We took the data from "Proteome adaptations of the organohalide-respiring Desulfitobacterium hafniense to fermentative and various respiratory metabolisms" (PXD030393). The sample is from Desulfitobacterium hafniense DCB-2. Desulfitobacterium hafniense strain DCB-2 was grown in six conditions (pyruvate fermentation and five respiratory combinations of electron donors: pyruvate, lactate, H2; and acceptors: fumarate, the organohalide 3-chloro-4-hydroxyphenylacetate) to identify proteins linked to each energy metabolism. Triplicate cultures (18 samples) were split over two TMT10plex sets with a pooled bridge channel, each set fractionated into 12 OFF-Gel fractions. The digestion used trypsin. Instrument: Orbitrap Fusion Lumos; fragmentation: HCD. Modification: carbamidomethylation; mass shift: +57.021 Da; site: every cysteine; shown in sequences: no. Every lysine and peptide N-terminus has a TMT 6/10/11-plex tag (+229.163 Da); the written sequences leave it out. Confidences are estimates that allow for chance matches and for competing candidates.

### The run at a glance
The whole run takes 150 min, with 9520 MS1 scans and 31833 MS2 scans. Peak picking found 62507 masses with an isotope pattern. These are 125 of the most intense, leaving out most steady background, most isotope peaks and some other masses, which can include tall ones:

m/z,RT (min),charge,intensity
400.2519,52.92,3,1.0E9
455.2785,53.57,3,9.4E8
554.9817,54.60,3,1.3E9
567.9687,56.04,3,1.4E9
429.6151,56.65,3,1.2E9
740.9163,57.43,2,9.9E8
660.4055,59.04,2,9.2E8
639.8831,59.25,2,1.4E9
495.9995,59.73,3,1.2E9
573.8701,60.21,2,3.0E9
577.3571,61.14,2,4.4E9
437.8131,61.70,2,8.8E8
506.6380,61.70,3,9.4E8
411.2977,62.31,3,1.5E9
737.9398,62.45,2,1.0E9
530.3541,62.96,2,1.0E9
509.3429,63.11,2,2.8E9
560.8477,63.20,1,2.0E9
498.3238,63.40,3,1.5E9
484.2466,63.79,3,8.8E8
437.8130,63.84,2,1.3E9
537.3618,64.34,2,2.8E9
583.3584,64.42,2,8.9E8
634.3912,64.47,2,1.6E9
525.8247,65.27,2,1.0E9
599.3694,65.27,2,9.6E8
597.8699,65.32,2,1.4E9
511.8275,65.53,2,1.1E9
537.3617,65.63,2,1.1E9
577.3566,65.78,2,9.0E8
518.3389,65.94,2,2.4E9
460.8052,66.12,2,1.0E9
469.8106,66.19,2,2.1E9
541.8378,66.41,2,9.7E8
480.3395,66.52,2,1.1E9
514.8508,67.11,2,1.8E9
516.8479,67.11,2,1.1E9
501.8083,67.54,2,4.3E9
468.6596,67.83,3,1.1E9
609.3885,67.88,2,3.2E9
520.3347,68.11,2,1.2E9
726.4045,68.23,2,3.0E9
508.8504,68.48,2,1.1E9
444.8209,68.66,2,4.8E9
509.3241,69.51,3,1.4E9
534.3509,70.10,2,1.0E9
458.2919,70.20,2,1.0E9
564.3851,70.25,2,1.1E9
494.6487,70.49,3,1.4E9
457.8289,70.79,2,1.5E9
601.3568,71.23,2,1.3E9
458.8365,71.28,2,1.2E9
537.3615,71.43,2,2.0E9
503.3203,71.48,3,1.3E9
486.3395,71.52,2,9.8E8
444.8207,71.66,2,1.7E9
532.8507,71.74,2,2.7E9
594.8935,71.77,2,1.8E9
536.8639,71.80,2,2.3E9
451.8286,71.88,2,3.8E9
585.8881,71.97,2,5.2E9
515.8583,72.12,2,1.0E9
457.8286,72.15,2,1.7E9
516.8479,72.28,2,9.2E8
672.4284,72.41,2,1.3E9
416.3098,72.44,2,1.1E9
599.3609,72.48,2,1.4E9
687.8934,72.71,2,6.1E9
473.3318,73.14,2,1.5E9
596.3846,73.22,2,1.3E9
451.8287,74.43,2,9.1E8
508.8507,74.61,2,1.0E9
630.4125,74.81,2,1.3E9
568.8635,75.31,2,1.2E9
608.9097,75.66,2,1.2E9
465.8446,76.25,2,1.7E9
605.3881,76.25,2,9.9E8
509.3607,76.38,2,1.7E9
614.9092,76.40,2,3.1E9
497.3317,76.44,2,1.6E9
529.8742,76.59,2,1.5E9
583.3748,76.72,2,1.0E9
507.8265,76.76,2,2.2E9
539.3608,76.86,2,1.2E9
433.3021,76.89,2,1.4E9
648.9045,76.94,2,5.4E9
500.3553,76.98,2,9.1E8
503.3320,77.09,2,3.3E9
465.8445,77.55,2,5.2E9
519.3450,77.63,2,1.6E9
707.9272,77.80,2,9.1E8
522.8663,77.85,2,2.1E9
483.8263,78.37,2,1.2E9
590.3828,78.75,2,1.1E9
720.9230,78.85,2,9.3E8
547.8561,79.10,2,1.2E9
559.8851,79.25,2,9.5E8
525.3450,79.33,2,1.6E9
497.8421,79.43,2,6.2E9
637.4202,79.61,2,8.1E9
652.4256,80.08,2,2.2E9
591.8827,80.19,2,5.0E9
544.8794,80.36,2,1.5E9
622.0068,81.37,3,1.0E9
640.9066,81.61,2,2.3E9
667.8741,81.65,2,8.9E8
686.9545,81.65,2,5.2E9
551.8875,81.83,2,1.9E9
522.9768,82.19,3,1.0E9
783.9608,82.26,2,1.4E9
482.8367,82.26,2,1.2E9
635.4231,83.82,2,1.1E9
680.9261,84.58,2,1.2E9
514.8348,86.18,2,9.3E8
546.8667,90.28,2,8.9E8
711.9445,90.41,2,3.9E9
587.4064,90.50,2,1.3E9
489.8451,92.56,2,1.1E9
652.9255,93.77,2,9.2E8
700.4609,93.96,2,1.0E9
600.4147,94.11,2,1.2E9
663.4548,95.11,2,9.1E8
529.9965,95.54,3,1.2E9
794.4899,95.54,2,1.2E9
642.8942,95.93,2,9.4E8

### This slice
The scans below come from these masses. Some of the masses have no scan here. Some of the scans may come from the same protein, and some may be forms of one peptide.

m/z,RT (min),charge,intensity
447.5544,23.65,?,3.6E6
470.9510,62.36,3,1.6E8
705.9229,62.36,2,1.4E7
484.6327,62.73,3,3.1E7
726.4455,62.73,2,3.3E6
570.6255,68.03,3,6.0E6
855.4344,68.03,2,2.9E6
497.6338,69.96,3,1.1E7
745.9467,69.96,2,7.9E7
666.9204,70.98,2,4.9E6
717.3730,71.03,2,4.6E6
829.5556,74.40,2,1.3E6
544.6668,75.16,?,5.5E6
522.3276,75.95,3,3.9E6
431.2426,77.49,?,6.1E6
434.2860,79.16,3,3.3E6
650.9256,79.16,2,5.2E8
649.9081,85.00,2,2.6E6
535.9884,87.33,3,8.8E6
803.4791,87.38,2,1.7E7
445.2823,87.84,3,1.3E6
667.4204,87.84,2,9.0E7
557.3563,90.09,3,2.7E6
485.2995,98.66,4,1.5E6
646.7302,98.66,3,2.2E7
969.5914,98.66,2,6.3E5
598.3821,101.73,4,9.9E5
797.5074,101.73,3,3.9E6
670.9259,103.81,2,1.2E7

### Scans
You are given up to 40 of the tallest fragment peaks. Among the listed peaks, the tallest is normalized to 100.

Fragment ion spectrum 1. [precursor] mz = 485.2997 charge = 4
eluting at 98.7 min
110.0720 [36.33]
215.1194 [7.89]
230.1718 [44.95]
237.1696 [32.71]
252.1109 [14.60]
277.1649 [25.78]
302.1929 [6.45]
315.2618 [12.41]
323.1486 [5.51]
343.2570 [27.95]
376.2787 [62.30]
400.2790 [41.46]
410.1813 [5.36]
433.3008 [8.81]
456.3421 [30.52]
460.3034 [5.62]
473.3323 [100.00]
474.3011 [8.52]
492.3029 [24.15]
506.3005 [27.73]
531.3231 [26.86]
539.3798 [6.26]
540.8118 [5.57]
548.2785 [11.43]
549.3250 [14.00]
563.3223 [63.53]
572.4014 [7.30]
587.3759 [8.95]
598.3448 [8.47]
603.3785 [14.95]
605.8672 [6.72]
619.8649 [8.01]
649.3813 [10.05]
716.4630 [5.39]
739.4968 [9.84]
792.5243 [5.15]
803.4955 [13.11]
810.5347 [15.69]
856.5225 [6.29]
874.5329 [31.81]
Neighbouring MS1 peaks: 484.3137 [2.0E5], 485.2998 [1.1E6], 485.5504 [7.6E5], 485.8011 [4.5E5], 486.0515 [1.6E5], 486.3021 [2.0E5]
ID: LLM[Oxidation]LSAHNILNPK (confidence 0.99)
Source protein: DNA-directed RNA polymerase subunit beta' (rpoC, Q250N9)
Peak annotations:
mz,ion
110.0720,imm(H)
230.1718,whole tag
237.1696,y2^2
252.1109,internal HN
315.2618,a1
323.1486,internal AHN
343.2570,b1
376.2787,y1
410.1813,internal SAHN
456.3421,b2
473.3323,y2
506.3005,b7^2
539.3798,b3-64
563.3223,b8^2
587.3759,y3
603.3785,b3
619.8649,b9^2
716.4630,b4
739.4968,b5-64
803.4955,b5
810.5347,b6-64
856.5225,b6-18
874.5329,b6

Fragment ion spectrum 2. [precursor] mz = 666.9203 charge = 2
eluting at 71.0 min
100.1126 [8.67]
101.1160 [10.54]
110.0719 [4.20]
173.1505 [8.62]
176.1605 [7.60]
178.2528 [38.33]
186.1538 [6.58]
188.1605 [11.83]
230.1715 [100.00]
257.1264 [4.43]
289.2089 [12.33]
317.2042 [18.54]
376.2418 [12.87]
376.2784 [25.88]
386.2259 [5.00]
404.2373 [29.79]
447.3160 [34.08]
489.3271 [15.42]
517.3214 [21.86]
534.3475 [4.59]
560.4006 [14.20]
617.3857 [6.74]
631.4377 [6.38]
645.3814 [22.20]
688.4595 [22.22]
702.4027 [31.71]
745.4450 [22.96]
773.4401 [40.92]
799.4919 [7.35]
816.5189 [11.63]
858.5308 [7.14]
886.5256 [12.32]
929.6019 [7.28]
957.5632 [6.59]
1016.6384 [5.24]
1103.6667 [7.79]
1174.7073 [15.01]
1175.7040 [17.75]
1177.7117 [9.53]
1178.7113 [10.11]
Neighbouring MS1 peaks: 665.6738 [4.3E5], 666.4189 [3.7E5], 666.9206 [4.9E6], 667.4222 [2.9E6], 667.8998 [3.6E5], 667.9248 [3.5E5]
ID: SSLQGAIAK (confidence 0.99)
Source protein: Cysteine-rich domain-containing protein (Dhaf_2911, B8FYL1)
Peak annotations:
mz,ion
230.1715,whole tag
257.1264,internal QGA
289.2089,a1
317.2042,b1
376.2418,a2
376.2784,y1
386.2259,b2-18
404.2373,b2
447.3160,y2
489.3271,a3
517.3214,b3
560.4006,y3
617.3857,a4
631.4377,y4
645.3814,b4
688.4595,y5
702.4027,b5
745.4450,a6
773.4401,b6
799.4919,y6-17
816.5189,y6
858.5308,a7
886.5256,b7
929.6019,y7
957.5632,b8
1016.6384,y8

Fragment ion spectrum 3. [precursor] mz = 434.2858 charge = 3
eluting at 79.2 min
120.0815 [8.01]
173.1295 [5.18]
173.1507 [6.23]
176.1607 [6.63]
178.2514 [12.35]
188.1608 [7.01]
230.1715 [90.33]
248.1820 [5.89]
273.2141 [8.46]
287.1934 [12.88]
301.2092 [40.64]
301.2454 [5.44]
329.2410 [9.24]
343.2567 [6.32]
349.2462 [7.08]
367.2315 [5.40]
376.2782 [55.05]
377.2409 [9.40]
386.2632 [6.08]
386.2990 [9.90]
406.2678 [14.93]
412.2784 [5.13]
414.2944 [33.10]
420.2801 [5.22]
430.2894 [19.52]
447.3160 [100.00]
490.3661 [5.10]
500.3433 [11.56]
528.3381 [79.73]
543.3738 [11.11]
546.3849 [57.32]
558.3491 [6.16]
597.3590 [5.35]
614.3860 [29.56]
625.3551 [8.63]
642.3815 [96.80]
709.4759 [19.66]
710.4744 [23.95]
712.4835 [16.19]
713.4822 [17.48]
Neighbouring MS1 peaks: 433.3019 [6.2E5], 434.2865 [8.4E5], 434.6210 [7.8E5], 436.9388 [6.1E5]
ID: ALNNIVAK (confidence 0.99)
Source protein: DNA-directed RNA polymerase subunit beta' (rpoC, Q250N9)
Peak annotations:
mz,ion
230.1715,whole tag
273.2141,a1
301.2092,b1
376.2782,y1
386.2990,a2
414.2944,b2
430.2894,y2-17
447.3160,y2
500.3433,a3
528.3381,b3
546.3849,y3
614.3860,a4
625.3551,b4-17
642.3815,b4

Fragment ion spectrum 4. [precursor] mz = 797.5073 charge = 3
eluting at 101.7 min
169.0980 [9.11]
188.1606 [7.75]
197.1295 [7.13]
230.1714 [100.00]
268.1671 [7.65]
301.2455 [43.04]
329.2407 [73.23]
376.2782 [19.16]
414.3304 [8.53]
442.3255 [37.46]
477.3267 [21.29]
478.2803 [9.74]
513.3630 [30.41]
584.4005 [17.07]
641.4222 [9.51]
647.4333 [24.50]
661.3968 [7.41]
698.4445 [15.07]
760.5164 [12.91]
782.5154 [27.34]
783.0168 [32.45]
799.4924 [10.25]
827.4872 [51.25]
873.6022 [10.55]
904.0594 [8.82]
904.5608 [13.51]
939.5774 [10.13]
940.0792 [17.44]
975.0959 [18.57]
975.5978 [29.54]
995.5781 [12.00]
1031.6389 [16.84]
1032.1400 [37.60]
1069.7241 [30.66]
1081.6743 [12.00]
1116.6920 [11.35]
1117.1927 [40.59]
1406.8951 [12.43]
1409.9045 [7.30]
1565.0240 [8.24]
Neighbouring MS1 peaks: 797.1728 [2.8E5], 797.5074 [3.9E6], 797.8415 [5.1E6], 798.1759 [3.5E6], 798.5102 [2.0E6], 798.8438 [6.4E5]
ID: VIAAGGEPAVARPVLLGITK (confidence 0.99)
Source protein: DNA-directed RNA polymerase subunit beta' (rpoC, Q250N9)
Peak annotations:
mz,ion
169.0980,internal PA
197.1295,internal PV
230.1714,whole tag
268.1671,internal PAV
301.2455,a1
329.2407,b1
376.2782,y1
414.3304,a2
442.3255,b2
477.3267,y2
513.3630,b3
584.4005,b4
641.4222,b5
647.4333,y4
661.3968,b12^2
698.4445,b6
760.5164,y5
782.5154,y13^2
783.0168,y13^2 13C
799.4924,a7
827.4872,b7
873.6022,y6
904.0594,y16^2
904.5608,y16^2 13C
939.5774,y17^2
940.0792,y17^2 13C
975.0959,y18^2
975.5978,y18^2 13C
995.5781,b9
1031.6389,y19^2
1032.1400,y19^2 13C
1069.7241,y8

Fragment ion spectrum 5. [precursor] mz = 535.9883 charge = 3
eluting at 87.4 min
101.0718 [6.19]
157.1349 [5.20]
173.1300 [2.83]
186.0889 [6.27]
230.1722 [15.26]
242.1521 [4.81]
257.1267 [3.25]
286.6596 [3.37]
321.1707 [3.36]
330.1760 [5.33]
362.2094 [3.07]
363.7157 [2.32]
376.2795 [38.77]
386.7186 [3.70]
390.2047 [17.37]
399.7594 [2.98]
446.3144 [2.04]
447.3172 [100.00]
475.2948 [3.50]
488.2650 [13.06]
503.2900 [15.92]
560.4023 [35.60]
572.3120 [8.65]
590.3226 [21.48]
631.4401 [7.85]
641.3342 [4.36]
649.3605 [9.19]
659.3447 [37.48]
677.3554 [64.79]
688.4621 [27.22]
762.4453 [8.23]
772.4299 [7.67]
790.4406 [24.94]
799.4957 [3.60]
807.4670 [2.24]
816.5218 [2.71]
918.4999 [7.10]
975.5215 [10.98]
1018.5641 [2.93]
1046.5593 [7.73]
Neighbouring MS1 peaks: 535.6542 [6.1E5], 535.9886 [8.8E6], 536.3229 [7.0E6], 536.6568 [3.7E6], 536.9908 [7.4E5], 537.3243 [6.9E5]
Against scan 2, this peptide measures about 273.12 Da heavier. Recurring here: scan 2's y1, y2, y3, y4, y5 and y6. Moved by the same mass: scan 2's b1 to 590.3226 (b3 here), b2 to 677.3554 (b4 here), b3 to 790.4406 (b5 here), b4 to 918.4999 (b6 here), b5 to 975.5215 (b7 here).
ID: CLSSLQGAIAK (confidence 0.99)
Source protein: Cysteine-rich domain-containing protein (Dhaf_2911, B8FYL1)
Peak annotations:
mz,ion
101.0718,imm(Q)
186.0889,internal QG
230.1722,whole tag
242.1521,internal LQ
257.1267,internal QGA
362.2094,a1
376.2795,y1
390.2047,b1
447.3172,y2
475.2948,a2
503.2900,b2
560.4023,y3
572.3120,b3-18
590.3226,b3
631.4401,y4
649.3605,a4
659.3447,b4-18
677.3554,b4
688.4621,y5
762.4453,a5
772.4299,b5-18
790.4406,b5
799.4957,y6-17
816.5218,y6
918.4999,b6
975.5215,b7
1018.5641,a8
1046.5593,b8

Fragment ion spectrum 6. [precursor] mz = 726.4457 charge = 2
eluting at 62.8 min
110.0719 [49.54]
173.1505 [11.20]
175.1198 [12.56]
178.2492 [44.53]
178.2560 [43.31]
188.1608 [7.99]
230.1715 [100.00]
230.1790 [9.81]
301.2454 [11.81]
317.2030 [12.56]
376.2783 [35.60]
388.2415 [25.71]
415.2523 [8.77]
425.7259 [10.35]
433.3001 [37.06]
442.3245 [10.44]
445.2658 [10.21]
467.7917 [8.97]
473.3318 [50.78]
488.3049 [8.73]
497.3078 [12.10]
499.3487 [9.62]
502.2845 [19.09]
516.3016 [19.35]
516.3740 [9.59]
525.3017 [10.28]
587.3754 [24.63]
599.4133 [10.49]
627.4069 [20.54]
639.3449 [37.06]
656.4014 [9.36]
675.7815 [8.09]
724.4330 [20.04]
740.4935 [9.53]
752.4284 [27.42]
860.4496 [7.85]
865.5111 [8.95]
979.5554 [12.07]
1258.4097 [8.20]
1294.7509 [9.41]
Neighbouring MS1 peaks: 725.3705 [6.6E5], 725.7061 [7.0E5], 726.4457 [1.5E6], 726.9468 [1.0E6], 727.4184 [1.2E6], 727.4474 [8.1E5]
Against scan 1, the neutral mass is about 486.29 Da lighter. Shared peaks include that scan's y1, y2 and y3. Shifted by that mass: that scan's b5 to 317.2030 (b1 here), b6 to 388.2415 (b2 here).
ID: SAHNILNPK (confidence 0.99)
Source protein: DNA-directed RNA polymerase subunit beta' (rpoC, Q250N9)
Peak annotations:
mz,ion
110.0719,imm(H)
230.1715,whole tag
317.2030,b1
376.2783,y1
388.2415,b2
473.3318,y2
497.3078,a3
525.3017,b3
587.3754,y3
639.3449,b4
724.4330,a5
752.4284,b5
865.5111,b6
979.5554,b7

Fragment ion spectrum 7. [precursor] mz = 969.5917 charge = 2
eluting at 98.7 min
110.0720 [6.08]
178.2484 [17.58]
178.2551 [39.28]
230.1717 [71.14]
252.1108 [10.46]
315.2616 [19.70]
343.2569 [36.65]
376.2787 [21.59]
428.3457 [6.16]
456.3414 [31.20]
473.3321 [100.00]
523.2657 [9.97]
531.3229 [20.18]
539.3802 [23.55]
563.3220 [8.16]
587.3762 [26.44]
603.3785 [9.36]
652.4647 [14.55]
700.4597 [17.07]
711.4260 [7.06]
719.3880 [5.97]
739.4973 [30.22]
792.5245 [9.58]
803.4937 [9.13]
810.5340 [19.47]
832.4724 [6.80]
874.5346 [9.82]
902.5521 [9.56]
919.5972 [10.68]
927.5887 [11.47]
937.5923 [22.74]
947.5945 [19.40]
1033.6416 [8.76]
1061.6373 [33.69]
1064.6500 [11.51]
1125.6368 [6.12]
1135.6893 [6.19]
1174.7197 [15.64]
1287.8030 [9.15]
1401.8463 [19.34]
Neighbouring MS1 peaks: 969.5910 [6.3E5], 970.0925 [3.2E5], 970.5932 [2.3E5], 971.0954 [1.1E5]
The same neutral mass as scan 1, at another charge and at about the same time. Shared peaks include that scan's b2, b3, b5, b6, b8^2, y1, y2 and y3.
ID: LLM[Oxidation]LSAHNILNPK (confidence 0.99)
Source protein: DNA-directed RNA polymerase subunit beta' (rpoC, Q250N9)
Peak annotations:
mz,ion
110.0720,imm(H)
230.1717,whole tag
252.1108,internal HN
315.2616,a1
343.2569,b1
376.2787,y1
428.3457,a2
456.3414,b2
473.3321,y2
539.3802,b3-64
563.3220,b8^2
587.3762,y3
603.3785,b3
652.4647,b4-64
700.4597,y4
739.4973,b5-64
803.4937,b5
810.5340,b6-64
874.5346,b6
927.5887,y6
937.5923,prec-64^2
947.5945,b7-64
1061.6373,b8-64
1064.6500,y7
1125.6368,b8
1135.6893,y8
1174.7197,b9-64
1287.8030,b10-64
1401.8463,b11-64

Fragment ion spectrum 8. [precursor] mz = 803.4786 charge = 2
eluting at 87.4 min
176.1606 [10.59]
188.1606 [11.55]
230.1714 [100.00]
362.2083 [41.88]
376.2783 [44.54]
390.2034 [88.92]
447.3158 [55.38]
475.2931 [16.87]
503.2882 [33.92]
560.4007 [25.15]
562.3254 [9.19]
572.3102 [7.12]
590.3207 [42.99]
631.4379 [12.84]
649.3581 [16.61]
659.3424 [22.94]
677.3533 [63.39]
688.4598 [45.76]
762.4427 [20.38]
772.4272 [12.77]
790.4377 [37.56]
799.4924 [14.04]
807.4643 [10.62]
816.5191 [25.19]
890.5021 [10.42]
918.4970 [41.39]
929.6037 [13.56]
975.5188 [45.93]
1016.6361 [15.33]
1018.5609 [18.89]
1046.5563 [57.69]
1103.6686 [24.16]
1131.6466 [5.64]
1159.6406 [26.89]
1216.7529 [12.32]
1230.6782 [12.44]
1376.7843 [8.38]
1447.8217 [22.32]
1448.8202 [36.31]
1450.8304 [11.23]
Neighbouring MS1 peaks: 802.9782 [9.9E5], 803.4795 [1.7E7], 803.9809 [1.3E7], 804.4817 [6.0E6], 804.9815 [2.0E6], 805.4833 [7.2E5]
The same neutral mass as scan 5, at another charge and at about the same time. Shared peaks include that scan's b7, b8, y1, y2, y3, y4, y5 and y6.
ID: CLSSLQGAIAK (confidence 0.99)
Source protein: Cysteine-rich domain-containing protein (Dhaf_2911, B8FYL1)
Peak annotations:
mz,ion
230.1714,whole tag
362.2083,a1
376.2783,y1
390.2034,b1
447.3158,y2
475.2931,a2
503.2882,b2
560.4007,y3
562.3254,a3
572.3102,b3-18
590.3207,b3
631.4379,y4
649.3581,a4
659.3424,b4-18
677.3533,b4
688.4598,y5
762.4427,a5
772.4272,b5-18
790.4377,b5
799.4924,y6-17
816.5191,y6
890.5021,a6
918.4970,b6
929.6037,y7
975.5188,b7
1016.6361,y8
1018.5609,a8
1046.5563,b8
1103.6686,y9
1131.6466,a9
1159.6406,b9
1216.7529,y10
1230.6782,b10

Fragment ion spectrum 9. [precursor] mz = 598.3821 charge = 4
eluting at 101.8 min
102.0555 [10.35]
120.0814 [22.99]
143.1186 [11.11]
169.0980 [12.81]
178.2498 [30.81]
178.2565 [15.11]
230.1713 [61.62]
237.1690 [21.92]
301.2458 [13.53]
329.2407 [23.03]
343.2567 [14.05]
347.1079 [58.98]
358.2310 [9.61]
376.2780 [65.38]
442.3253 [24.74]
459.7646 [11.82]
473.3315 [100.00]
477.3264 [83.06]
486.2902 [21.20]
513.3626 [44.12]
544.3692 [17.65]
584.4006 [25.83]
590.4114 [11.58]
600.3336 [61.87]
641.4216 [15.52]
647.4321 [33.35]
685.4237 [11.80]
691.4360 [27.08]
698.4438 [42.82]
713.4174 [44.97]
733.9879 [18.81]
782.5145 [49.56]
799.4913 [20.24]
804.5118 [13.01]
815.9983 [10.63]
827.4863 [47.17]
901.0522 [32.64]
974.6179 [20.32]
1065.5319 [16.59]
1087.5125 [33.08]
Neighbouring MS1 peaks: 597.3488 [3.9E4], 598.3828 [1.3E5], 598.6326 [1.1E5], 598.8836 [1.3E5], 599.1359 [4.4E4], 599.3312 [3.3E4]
Same neutral mass as scan 4, at another charge and at about the same time. The peaks in common include scan 4's b4, b5, b6, b7, y1, y2, y4 and y13^2.
ID: VIAAGGEPAVARPVLLGITK (confidence 0.99)
Source protein: DNA-directed RNA polymerase subunit beta' (rpoC, Q250N9)
Peak annotations:
mz,ion
102.0555,imm(E)
169.0980,internal PA
230.1713,whole tag
301.2458,a1
329.2407,b1
376.2780,y1
442.3253,b2
477.3264,y2
513.3626,b3
584.4006,b4
590.4114,y3
641.4216,b5
647.4321,y4
698.4438,b6
733.9879,y12^2
782.5145,y13^2
799.4913,a7
815.9983,b15^2
827.4863,b7
901.0522,b17^2

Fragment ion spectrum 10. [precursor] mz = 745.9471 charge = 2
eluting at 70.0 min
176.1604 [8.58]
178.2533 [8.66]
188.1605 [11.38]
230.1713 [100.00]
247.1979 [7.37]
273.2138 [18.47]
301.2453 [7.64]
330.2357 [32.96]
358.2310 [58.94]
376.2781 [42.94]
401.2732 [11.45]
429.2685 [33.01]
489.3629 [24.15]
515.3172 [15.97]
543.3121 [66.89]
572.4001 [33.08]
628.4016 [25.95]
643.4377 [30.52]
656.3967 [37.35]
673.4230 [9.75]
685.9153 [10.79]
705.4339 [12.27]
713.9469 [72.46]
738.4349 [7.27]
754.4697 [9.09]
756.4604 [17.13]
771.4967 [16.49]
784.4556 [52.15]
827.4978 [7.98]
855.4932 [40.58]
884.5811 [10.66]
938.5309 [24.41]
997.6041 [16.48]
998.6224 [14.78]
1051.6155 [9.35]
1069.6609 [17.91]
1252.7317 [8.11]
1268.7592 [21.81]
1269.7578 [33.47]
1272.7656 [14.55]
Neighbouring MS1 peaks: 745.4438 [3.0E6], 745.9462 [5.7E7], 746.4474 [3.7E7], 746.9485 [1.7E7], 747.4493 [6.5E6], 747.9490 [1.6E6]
ID: QANLQAM[Oxidation]IK (confidence 0.99)
Source protein: DNA-directed RNA polymerase subunit beta' (rpoC, Q250N9)
Peak annotations:
mz,ion
230.1713,whole tag
330.2357,a1
358.2310,b1
376.2781,y1
401.2732,a2
429.2685,b2
489.3629,y2
515.3172,a3
543.3121,b3
572.4001,y3-64
628.4016,a4
643.4377,y4-64
656.3967,b4
713.9469,prec-64^2
756.4604,a5
771.4967,y5-64
784.4556,b5
827.4978,a6
855.4932,b6
884.5811,y6-64
938.5309,b7-64
998.6224,y7-64
1051.6155,b8-64
1069.6609,y8-64

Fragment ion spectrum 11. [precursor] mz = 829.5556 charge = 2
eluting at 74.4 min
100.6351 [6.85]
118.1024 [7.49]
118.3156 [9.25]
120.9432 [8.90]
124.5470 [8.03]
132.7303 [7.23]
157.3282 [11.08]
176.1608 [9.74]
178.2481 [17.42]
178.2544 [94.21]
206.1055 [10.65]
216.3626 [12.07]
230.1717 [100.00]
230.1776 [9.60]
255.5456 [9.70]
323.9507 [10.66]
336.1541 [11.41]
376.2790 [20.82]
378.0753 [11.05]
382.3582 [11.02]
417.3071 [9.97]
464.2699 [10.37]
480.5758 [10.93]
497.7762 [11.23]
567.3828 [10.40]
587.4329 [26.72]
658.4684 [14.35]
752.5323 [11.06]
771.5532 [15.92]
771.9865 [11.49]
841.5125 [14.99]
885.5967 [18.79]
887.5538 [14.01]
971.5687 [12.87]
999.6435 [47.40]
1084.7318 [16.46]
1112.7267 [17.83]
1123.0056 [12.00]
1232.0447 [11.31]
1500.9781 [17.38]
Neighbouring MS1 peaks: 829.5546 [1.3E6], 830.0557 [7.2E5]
Against scan 3, this peptide measures about 357.26 Da heavier. The peaks in common include that scan's y1. Moved by the same mass: that scan's b1 to 658.4684 (b2 here), b2 to 771.5532 (b3 here), b3 to 885.5967 (b4 here), b4 to 999.6435 (b5 here).
ID: KALNNIVAK (confidence 0.99)
Source protein: DNA-directed RNA polymerase subunit beta' (rpoC, Q250N9)
Peak annotations:
mz,ion
230.1717,whole tag
376.2790,y1
587.4329,b1
658.4684,b2
771.5532,b3
885.5967,b4
887.5538,y6
999.6435,b5
1084.7318,a6
1112.7267,b6

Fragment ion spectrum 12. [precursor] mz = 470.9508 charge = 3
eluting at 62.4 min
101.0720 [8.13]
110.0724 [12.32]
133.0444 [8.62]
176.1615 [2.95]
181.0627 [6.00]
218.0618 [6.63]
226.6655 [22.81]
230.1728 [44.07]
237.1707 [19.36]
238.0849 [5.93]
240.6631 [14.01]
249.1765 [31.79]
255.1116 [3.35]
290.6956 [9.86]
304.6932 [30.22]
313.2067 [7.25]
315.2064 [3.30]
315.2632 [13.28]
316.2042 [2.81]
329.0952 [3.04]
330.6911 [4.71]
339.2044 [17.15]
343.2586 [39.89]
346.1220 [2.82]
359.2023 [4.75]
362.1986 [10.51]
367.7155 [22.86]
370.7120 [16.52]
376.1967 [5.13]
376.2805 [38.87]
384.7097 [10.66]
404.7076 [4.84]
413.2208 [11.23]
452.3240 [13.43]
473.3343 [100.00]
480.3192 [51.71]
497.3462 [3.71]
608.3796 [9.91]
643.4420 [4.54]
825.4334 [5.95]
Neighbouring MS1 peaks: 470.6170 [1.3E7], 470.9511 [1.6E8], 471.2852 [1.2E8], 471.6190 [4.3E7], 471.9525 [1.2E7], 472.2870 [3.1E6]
ID: LHQCGLPK (confidence 0.99)
Source protein: DNA-directed RNA polymerase subunit beta' (rpoC, Q250N9)
Peak annotations:
mz,ion
101.0720,imm(Q)
110.0724,imm(H)
133.0444,imm(C(cam))
218.0618,internal CG
230.1728,whole tag
237.1707,y2^2
240.6631,b2^2
304.6932,b3^2
315.2632,a1
343.2586,b1
346.1220,internal QCG
376.1967,b4-17^2
376.2805,y1
384.7097,b4^2
404.7076,b5-17^2
413.2208,b5^2
452.3240,a2
473.3343,y2
480.3192,b2
608.3796,b3
643.4420,y4
825.4334,b5

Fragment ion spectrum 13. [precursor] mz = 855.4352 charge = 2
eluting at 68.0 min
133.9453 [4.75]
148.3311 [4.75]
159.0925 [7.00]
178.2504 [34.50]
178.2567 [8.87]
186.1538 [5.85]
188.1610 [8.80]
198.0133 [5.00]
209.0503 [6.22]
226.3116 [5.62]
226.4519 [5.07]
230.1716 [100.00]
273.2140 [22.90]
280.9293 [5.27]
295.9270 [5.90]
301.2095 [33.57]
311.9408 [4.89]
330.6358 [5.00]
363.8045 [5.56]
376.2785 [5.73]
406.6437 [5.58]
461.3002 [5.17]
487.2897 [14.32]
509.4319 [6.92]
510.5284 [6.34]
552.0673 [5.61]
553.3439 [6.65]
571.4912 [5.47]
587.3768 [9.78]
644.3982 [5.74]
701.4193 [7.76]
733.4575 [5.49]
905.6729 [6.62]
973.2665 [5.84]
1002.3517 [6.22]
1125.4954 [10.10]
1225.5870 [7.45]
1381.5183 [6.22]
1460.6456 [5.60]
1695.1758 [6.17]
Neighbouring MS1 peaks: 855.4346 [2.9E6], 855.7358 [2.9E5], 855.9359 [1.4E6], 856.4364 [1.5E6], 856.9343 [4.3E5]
ID: AWTTCCGGPNK (confidence 0.99)
Source protein: Cysteine-rich domain-containing protein (Dhaf_2911, B8FYL1)
Peak annotations:
mz,ion
159.0925,imm(W)
230.1716,whole tag
273.2140,a1
301.2095,b1
376.2785,y1
487.2897,b2
587.3768,y3
644.3982,y4
701.4193,y5

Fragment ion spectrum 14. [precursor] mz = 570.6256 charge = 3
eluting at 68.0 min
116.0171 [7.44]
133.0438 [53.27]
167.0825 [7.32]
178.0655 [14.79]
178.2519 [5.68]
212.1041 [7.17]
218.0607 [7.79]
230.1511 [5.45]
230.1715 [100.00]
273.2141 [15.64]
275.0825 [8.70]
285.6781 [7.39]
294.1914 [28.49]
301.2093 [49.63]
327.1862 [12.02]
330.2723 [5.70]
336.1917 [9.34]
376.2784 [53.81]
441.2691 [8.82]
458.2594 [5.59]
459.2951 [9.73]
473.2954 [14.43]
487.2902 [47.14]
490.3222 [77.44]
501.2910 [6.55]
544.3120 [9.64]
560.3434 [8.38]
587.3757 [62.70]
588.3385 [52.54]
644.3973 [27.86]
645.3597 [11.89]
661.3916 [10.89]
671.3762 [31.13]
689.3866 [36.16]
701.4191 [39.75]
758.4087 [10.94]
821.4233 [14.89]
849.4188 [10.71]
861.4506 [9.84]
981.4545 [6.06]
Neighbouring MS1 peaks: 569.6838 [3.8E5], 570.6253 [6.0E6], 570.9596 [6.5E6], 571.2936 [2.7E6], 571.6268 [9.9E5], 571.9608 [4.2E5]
The same neutral mass as scan 13, in a different charge state and at about the same time. Recurring here: scan 13's b1, b2, y1, y3, y4 and y5.
ID: AWTTCCGGPNK (confidence 0.99)
Source protein: Cysteine-rich domain-containing protein (Dhaf_2911, B8FYL1)
Peak annotations:
mz,ion
133.0438,imm(C(cam))
212.1041,internal PN
218.0607,internal CG
230.1715,whole tag
273.2141,a1
275.0825,internal CGG
285.6781,y3-17^2
294.1914,y3^2
301.2093,b1
376.2784,y1
459.2951,a2
473.2954,y2-17
487.2902,b2
490.3222,y2
560.3434,a3
587.3757,y3
588.3385,b3
644.3973,y4
661.3916,a4
671.3762,b4-18
689.3866,b4
701.4191,y5
821.4233,a5
849.4188,b5
861.4506,y6

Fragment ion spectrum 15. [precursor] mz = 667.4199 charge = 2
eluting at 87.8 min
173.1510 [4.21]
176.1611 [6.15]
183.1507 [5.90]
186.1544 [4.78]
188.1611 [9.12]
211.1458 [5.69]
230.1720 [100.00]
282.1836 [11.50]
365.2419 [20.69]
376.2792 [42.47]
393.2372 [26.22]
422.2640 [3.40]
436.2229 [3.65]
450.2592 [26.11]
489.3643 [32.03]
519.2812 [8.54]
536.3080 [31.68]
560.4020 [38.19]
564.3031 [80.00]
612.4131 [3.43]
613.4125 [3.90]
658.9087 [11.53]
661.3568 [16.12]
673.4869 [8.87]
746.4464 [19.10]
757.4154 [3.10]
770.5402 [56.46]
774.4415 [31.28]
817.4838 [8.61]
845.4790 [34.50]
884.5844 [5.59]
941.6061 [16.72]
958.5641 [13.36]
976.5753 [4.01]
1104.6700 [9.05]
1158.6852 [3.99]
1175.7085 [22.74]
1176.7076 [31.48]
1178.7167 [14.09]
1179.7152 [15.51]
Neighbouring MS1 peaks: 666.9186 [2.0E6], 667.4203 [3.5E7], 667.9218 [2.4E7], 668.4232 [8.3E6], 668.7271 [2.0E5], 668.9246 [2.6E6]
ID: YGNPLALK (confidence 0.99)
Source protein: Cysteine-rich domain-containing protein (Dhaf_2911, B8FYL1)
Peak annotations:
mz,ion
183.1507,internal PL-28
211.1458,internal PL
230.1720,whole tag
282.1836,internal PLA
365.2419,a1
376.2792,y1
393.2372,b1
422.2640,a2
450.2592,b2
489.3643,y2
536.3080,a3
560.4020,y3
564.3031,b3
658.9087,prec-17^2
661.3568,b4
673.4869,y4
746.4464,a5
757.4154,b5-17
770.5402,y5
774.4415,b5
817.4838,a6
845.4790,b6
884.5844,y6
941.6061,y7
958.5641,b7

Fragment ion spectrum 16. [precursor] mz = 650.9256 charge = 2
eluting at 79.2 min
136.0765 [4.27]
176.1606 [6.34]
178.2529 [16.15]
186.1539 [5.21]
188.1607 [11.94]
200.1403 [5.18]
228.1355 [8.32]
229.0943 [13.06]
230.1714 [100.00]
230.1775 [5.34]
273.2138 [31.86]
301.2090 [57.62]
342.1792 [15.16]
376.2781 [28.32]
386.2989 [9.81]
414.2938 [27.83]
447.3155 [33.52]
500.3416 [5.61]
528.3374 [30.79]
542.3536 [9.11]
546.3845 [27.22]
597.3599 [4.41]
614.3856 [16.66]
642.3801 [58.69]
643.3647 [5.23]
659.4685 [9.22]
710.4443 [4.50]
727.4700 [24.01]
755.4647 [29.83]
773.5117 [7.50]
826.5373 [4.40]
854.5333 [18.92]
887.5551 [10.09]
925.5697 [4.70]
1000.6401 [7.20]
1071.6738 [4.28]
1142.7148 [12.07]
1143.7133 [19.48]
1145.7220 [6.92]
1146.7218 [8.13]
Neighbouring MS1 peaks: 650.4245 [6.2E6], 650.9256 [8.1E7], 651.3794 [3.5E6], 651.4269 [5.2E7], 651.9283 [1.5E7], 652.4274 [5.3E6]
The same neutral mass as scan 3, in a different charge state and at about the same time. Shared peaks include that scan's b1, b2, b3, b4, y1, y2 and y3.
ID: ALNNIVAK (confidence 0.99)
Source protein: DNA-directed RNA polymerase subunit beta' (rpoC, Q250N9)
Peak annotations:
mz,ion
200.1403,internal LN-28
228.1355,internal LN
229.0943,internal NN
230.1714,whole tag
273.2138,a1
301.2090,b1
342.1792,internal LNN
376.2781,y1
386.2989,a2
414.2938,b2
447.3155,y2
500.3416,a3
528.3374,b3
546.3845,y3
614.3856,a4
642.3801,b4
659.4685,y4
727.4700,a5
755.4647,b5
773.5117,y5
826.5373,a6
854.5333,b6
887.5551,y6
925.5697,b7
1000.6401,y7

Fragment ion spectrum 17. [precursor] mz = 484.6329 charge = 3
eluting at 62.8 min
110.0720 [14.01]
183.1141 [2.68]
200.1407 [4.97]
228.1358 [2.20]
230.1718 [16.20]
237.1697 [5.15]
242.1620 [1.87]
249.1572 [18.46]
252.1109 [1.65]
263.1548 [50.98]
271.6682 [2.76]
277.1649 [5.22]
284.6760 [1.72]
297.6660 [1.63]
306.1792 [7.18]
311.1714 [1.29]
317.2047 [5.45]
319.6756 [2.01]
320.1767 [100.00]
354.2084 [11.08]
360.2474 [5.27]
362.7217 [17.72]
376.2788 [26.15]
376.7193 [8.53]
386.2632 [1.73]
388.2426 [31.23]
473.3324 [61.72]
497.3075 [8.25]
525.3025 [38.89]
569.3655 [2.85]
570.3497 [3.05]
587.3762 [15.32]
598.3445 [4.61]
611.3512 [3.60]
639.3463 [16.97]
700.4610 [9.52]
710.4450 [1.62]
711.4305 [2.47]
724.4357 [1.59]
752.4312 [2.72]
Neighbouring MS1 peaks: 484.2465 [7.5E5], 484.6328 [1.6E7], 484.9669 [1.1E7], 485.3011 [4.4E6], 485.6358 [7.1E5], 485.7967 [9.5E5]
Same neutral mass as scan 6, at another charge and at about the same time. Recurring here: scan 6's b1, b2, b3, b4, b5, y1, y2 and y3.
ID: SAHNILNPK (confidence 0.99)
Source protein: DNA-directed RNA polymerase subunit beta' (rpoC, Q250N9)
Peak annotations:
mz,ion
110.0720,imm(H)
200.1407,internal NI-28
228.1358,internal NI
230.1718,whole tag
237.1697,y2^2
252.1109,internal HN
263.1548,b3^2
311.1714,b4-18^2
317.2047,b1
320.1767,b4^2
360.2474,a2
376.2788,y1
376.7193,b5^2
388.2426,b2
473.3324,y2
497.3075,a3
525.3025,b3
569.3655,y3-18
570.3497,y3-17
587.3762,y3
611.3512,a4
639.3463,b4
700.4610,y4
724.4357,a5
752.4312,b5

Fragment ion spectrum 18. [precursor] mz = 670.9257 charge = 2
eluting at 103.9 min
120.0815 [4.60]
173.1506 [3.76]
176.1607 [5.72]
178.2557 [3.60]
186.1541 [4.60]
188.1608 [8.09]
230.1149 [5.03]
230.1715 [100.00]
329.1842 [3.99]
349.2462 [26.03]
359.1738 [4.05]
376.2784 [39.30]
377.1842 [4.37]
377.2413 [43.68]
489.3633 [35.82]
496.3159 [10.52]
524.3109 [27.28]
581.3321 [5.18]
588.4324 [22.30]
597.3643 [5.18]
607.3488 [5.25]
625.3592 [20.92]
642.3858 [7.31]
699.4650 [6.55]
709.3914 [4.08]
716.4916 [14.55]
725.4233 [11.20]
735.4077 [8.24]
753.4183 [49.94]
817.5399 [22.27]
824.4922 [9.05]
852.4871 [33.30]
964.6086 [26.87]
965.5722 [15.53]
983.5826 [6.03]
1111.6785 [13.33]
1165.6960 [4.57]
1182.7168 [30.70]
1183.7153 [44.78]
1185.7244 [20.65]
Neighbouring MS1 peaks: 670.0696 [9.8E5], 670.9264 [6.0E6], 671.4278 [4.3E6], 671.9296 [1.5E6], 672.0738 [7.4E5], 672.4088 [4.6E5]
ID: FFTQVLK (confidence 0.99)
Source protein: Manganese transport regulator (Dhaf_1581, B8FPA6)
Peak annotations:
mz,ion
120.0815,imm(F)
230.1149,internal TQ
230.1715,whole tag
329.1842,internal TQV
349.2462,a1
359.1738,internal FTQ-18
376.2784,y1
377.1842,internal FTQ
377.2413,b1
489.3633,y2
496.3159,a2
524.3109,b2
588.4324,y3
597.3643,a3
607.3488,b3-18
625.3592,b3
699.4650,y4-17
716.4916,y4
725.4233,a4
735.4077,b4-18
753.4183,b4
817.5399,y5
824.4922,a5
852.4871,b5
964.6086,y6
965.5722,b6

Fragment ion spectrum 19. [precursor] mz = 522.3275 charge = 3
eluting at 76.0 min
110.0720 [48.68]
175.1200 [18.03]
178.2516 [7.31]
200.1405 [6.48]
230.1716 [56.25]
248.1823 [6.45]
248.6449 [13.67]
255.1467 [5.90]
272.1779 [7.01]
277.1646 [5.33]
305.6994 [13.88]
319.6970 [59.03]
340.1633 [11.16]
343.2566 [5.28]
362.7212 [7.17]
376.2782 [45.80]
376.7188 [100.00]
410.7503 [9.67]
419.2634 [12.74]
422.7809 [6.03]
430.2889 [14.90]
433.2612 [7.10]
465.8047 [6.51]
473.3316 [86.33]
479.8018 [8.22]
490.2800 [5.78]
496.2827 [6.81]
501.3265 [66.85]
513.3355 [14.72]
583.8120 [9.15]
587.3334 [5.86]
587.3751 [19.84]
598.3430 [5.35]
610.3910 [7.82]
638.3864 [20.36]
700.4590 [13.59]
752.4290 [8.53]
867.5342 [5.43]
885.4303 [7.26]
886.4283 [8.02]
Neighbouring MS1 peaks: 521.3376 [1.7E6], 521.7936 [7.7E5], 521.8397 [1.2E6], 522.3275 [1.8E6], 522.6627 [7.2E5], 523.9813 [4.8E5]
Compared with scan 17, the neutral mass is about 113.08 Da heavier. The peaks in common include that scan's y1, y2, y3 and y4. Shifted by that mass, divided by the ion's charge: that scan's b1 to 430.2889 (b2 here), b2 to 501.3265 (b3 here), b3 to 638.3864 (b4 here), b3^2 to 319.6970 (b4^2 here), b4 to 752.4290 (b5 here).
ID: LSAHNILNPK (confidence 0.99)
Source protein: DNA-directed RNA polymerase subunit beta' (rpoC, Q250N9)
Peak annotations:
mz,ion
110.0720,imm(H)
230.1716,whole tag
319.6970,b4^2
343.2566,b1
376.2782,y1
376.7188,b5^2
430.2889,b2
433.2612,b6^2
473.3316,y2
501.3265,b3
587.3751,y3
610.3910,a4
638.3864,b4
700.4590,y4
752.4290,b5

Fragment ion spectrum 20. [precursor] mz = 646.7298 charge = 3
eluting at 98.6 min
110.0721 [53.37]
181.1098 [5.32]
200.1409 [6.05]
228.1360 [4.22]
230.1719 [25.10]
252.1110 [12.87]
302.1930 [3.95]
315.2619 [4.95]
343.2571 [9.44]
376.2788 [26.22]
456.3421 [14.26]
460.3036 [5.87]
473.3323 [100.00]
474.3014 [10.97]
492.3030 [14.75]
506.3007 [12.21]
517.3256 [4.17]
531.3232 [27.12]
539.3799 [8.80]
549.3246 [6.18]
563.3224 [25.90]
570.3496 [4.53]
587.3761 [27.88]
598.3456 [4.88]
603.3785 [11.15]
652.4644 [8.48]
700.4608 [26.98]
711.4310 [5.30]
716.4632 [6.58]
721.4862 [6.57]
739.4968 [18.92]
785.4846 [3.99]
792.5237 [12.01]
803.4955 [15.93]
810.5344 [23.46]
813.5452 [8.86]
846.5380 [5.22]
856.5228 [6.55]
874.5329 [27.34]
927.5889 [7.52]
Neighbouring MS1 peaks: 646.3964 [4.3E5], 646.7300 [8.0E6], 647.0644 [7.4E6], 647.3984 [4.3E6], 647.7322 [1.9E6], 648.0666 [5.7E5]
Same neutral mass as scan 7, in a different charge state and at about the same time. Recurring here: scan 7's b5, b6, b8^2, y1, y2, y3, y4 and y6.
ID: LLM[Oxidation]LSAHNILNPK (confidence 0.99)
Source protein: DNA-directed RNA polymerase subunit beta' (rpoC, Q250N9)
Peak annotations:
mz,ion
110.0721,imm(H)
200.1409,internal NI-28
228.1360,internal NI
230.1719,whole tag
252.1110,internal HN
315.2619,a1
343.2571,b1
376.2788,y1
456.3421,b2
473.3323,y2
506.3007,b7^2
539.3799,b3-64
563.3224,b8^2
570.3496,y3-17
587.3761,y3
603.3785,b3
652.4644,b4-64
700.4608,y4
716.4632,b4
739.4968,b5-64
785.4846,b5-18
803.4955,b5
810.5344,b6-64
813.5452,y5
846.5380,a6
856.5228,b6-18
874.5329,b6
927.5889,y6

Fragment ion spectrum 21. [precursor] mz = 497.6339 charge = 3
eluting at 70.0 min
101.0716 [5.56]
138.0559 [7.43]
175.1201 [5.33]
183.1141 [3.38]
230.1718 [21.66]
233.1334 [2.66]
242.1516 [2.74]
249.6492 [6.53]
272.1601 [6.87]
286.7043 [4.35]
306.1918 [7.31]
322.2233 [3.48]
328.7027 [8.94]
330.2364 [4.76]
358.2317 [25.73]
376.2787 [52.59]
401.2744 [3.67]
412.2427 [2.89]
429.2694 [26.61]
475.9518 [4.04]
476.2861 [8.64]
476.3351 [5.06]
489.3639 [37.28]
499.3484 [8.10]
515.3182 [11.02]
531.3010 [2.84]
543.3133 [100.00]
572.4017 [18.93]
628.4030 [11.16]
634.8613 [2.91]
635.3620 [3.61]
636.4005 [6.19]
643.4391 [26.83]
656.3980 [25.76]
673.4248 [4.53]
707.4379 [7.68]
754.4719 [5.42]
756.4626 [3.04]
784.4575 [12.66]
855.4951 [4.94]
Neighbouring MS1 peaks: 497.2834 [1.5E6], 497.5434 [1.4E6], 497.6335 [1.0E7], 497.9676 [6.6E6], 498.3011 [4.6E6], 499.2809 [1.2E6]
Same neutral mass as scan 10, at another charge and at about the same time. Recurring here: that scan's b1, b2, b3, b4, b5, b6, y1 and y2.
ID: QANLQAM[Oxidation]IK (confidence 0.99)
Source protein: DNA-directed RNA polymerase subunit beta' (rpoC, Q250N9)
Peak annotations:
mz,ion
101.0716,imm(Q)
230.1718,whole tag
242.1516,internal LQ
330.2364,a1
358.2317,b1
376.2787,y1
401.2744,a2
412.2427,b2-17
429.2694,b2
489.3639,y2
515.3182,a3
543.3133,b3
572.4017,y3-64
628.4030,a4
636.4005,y3
643.4391,y4-64
656.3980,b4
707.4379,y4
756.4626,a5
784.4575,b5
855.4951,b6

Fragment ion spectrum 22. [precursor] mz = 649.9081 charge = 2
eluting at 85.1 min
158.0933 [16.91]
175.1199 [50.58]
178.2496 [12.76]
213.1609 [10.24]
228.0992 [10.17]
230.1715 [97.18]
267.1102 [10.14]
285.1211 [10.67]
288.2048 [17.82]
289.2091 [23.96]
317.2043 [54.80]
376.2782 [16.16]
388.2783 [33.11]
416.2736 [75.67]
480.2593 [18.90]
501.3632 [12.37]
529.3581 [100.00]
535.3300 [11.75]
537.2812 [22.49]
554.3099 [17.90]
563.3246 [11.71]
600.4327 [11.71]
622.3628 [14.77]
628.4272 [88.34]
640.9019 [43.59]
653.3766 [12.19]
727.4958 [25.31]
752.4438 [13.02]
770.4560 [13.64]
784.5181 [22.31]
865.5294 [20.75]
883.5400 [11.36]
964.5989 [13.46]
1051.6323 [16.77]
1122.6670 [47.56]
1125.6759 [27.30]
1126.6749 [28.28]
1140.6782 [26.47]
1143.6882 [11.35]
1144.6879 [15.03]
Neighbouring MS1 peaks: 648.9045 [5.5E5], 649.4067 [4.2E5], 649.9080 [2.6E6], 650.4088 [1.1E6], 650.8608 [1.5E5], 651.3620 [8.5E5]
ID: SVIVVGP[Oxidation]NLR (confidence 0.75)
Source protein: DNA-directed RNA polymerase subunit beta' (rpoC, Q250N9), if the peptide is right
Peak annotations:
mz,ion
158.0933,y1-17
175.1199,y1
213.1609,internal VI
228.0992,internal P[Oxidation]N
230.1715,whole tag
285.1211,internal GP[Oxidation]N
288.2048,y2
289.2091,a1
317.2043,b1
388.2783,a2
416.2736,b2
501.3632,a3
529.3581,b3
600.4327,a4
628.4272,b4
640.9019,prec-18^2
727.4958,b5
770.4560,y7
784.5181,b6
883.5400,y8

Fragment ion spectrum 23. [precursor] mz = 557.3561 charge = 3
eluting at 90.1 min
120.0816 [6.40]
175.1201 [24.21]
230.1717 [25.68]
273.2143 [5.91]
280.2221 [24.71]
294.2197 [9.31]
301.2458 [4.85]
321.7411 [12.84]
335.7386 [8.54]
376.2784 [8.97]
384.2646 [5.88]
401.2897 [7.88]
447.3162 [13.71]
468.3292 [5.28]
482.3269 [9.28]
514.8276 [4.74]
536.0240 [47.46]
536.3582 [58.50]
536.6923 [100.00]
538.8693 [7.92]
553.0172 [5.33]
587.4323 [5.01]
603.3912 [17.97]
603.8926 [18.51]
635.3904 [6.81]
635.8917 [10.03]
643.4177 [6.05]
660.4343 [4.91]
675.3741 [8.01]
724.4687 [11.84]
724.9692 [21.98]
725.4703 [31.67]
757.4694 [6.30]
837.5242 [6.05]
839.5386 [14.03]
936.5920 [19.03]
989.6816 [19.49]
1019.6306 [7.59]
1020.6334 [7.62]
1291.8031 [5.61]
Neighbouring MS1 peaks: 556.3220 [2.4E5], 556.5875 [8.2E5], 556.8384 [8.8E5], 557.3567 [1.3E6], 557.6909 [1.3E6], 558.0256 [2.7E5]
ID: KM[Oxidation]PPVLELIR (confidence 0.99)
Source protein: Cysteine-rich domain-containing protein (Dhaf_2911, B8FYL1)
Peak annotations:
mz,ion
175.1201,y1
230.1717,whole tag
294.2197,b1^2
384.2646,y3-17
401.2897,y3
536.0240,prec-64^3
536.3582,prec-64^3 13C
536.6923,prec-64^3 13C2
587.4323,b1
635.3904,b7^2
635.8917,b7^2 13C
643.4177,y5
839.5386,y7
936.5920,y8
1019.6306,y9-64
1020.6334,y9-64 13C

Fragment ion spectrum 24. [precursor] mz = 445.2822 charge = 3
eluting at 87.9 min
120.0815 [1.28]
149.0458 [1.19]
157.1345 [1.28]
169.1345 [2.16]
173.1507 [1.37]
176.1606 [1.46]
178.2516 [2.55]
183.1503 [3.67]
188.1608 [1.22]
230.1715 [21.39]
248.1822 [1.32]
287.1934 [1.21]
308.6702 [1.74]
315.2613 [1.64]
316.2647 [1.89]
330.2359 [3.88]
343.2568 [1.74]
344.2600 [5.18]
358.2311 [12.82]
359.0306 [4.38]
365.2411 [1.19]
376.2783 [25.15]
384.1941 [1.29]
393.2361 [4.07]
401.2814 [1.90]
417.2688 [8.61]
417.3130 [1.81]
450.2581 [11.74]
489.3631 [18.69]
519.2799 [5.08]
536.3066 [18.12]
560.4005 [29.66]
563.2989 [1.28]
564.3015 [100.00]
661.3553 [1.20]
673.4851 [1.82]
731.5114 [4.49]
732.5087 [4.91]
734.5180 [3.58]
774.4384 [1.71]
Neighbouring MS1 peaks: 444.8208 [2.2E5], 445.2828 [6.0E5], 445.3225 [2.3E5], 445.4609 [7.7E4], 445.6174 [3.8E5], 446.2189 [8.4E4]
Same neutral mass as scan 15, in a different charge state and at about the same time. Recurring here: scan 15's b2, b3, b4, b5, y1, y2, y3 and y4.
ID: YGNPLALK (confidence 0.99)
Source protein: Cysteine-rich domain-containing protein (Dhaf_2911, B8FYL1)
Peak annotations:
mz,ion
230.1715,whole tag
365.2411,a1
376.2783,y1
393.2361,b1
450.2581,b2
489.3631,y2
536.3066,a3
560.4005,y3
564.3015,b3
661.3553,b4
673.4851,y4
774.4384,b5

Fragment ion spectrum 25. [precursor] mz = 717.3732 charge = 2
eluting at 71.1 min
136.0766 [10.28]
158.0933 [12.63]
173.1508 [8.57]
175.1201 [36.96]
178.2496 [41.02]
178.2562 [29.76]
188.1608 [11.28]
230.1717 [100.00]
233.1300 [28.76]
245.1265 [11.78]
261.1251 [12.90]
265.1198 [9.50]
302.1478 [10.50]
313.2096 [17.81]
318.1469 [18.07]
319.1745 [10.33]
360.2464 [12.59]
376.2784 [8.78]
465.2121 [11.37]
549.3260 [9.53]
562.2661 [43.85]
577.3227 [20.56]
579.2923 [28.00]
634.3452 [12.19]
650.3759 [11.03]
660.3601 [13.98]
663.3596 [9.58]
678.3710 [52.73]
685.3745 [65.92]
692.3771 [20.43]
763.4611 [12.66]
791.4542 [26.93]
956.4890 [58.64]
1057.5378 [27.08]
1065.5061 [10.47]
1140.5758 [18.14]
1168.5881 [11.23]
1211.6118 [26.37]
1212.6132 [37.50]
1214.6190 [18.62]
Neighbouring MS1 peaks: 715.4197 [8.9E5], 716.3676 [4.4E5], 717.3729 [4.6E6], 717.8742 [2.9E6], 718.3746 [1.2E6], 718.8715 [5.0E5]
ID: M[Oxidation]TYTIPYGSR (confidence 0.99)
Source protein: DNA-directed RNA polymerase subunit beta' (rpoC, Q250N9)
Peak annotations:
mz,ion
136.0766,imm(Y)
158.0933,y1-17
175.1201,y1
230.1717,whole tag
245.1265,y2-17
302.1478,y3-17
318.1469,internal PYG
319.1745,y3
465.2121,y4-17
562.2661,y5-17
577.3227,b3-64
579.2923,y5
678.3710,b4-64
685.3745,prec-64^2
692.3771,y6
791.4542,b5-64
956.4890,y8
1057.5378,y9

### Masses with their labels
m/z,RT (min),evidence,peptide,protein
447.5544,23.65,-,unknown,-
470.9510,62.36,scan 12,LHQCGLPK,rpoC
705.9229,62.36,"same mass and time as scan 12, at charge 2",LHQCGLPK,rpoC
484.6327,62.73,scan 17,SAHNILNPK,rpoC
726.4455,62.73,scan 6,SAHNILNPK,rpoC
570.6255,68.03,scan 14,AWTTCCGGPNK,Cysteine-rich domain-containing protein (B8FYL1)
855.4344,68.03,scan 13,AWTTCCGGPNK,Cysteine-rich domain-containing protein (B8FYL1)
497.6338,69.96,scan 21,QANLQAM[Oxidation]IK,rpoC
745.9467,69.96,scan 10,QANLQAM[Oxidation]IK,rpoC
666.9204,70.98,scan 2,SSLQGAIAK,Cysteine-rich domain-containing protein (B8FYL1)
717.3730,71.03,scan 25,M[Oxidation]TYTIPYGSR,rpoC
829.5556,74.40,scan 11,KALNNIVAK,rpoC
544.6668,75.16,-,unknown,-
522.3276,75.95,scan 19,LSAHNILNPK,rpoC
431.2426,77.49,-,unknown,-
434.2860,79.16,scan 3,ALNNIVAK,rpoC
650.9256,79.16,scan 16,ALNNIVAK,rpoC
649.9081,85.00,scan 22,SVIVVGP[Oxidation]NLR (uncertain),"rpoC, if the peptide is right"
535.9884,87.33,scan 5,CLSSLQGAIAK,Cysteine-rich domain-containing protein (B8FYL1)
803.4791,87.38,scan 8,CLSSLQGAIAK,Cysteine-rich domain-containing protein (B8FYL1)
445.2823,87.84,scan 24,YGNPLALK,Cysteine-rich domain-containing protein (B8FYL1)
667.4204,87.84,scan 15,YGNPLALK,Cysteine-rich domain-containing protein (B8FYL1)
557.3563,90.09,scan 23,KM[Oxidation]PPVLELIR,Cysteine-rich domain-containing protein (B8FYL1)
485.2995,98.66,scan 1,LLM[Oxidation]LSAHNILNPK,rpoC
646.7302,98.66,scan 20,LLM[Oxidation]LSAHNILNPK,rpoC
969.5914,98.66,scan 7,LLM[Oxidation]LSAHNILNPK,rpoC
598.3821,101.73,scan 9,VIAAGGEPAVARPVLLGITK,rpoC
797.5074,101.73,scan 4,VIAAGGEPAVARPVLLGITK,rpoC
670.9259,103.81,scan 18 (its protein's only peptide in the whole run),FFTQVLK,Manganese transport regulator (B8FPA6) (rests on one peptide)

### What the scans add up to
- Scans 1, 3, 4, 6, 7, 9, 10, 11, 12, 16, 17, 19, 20, 21 and 25: 9 peptides of DNA-directed RNA polymerase subunit beta' (rpoC, Q250N9). These scans cover residues 358-365, 477-489, 536-544, 580-588, 960-969 and 1066-1085 of its 1161 residues. Scan 22 may belong here too.
- Scans 2, 5, 8, 13, 14, 15, 23 and 24: 5 peptides of Cysteine-rich domain-containing protein (Dhaf_2911, B8FYL1). These scans cover residues 17-26, 32-39, 267-277 and 310-320 of its 339 residues.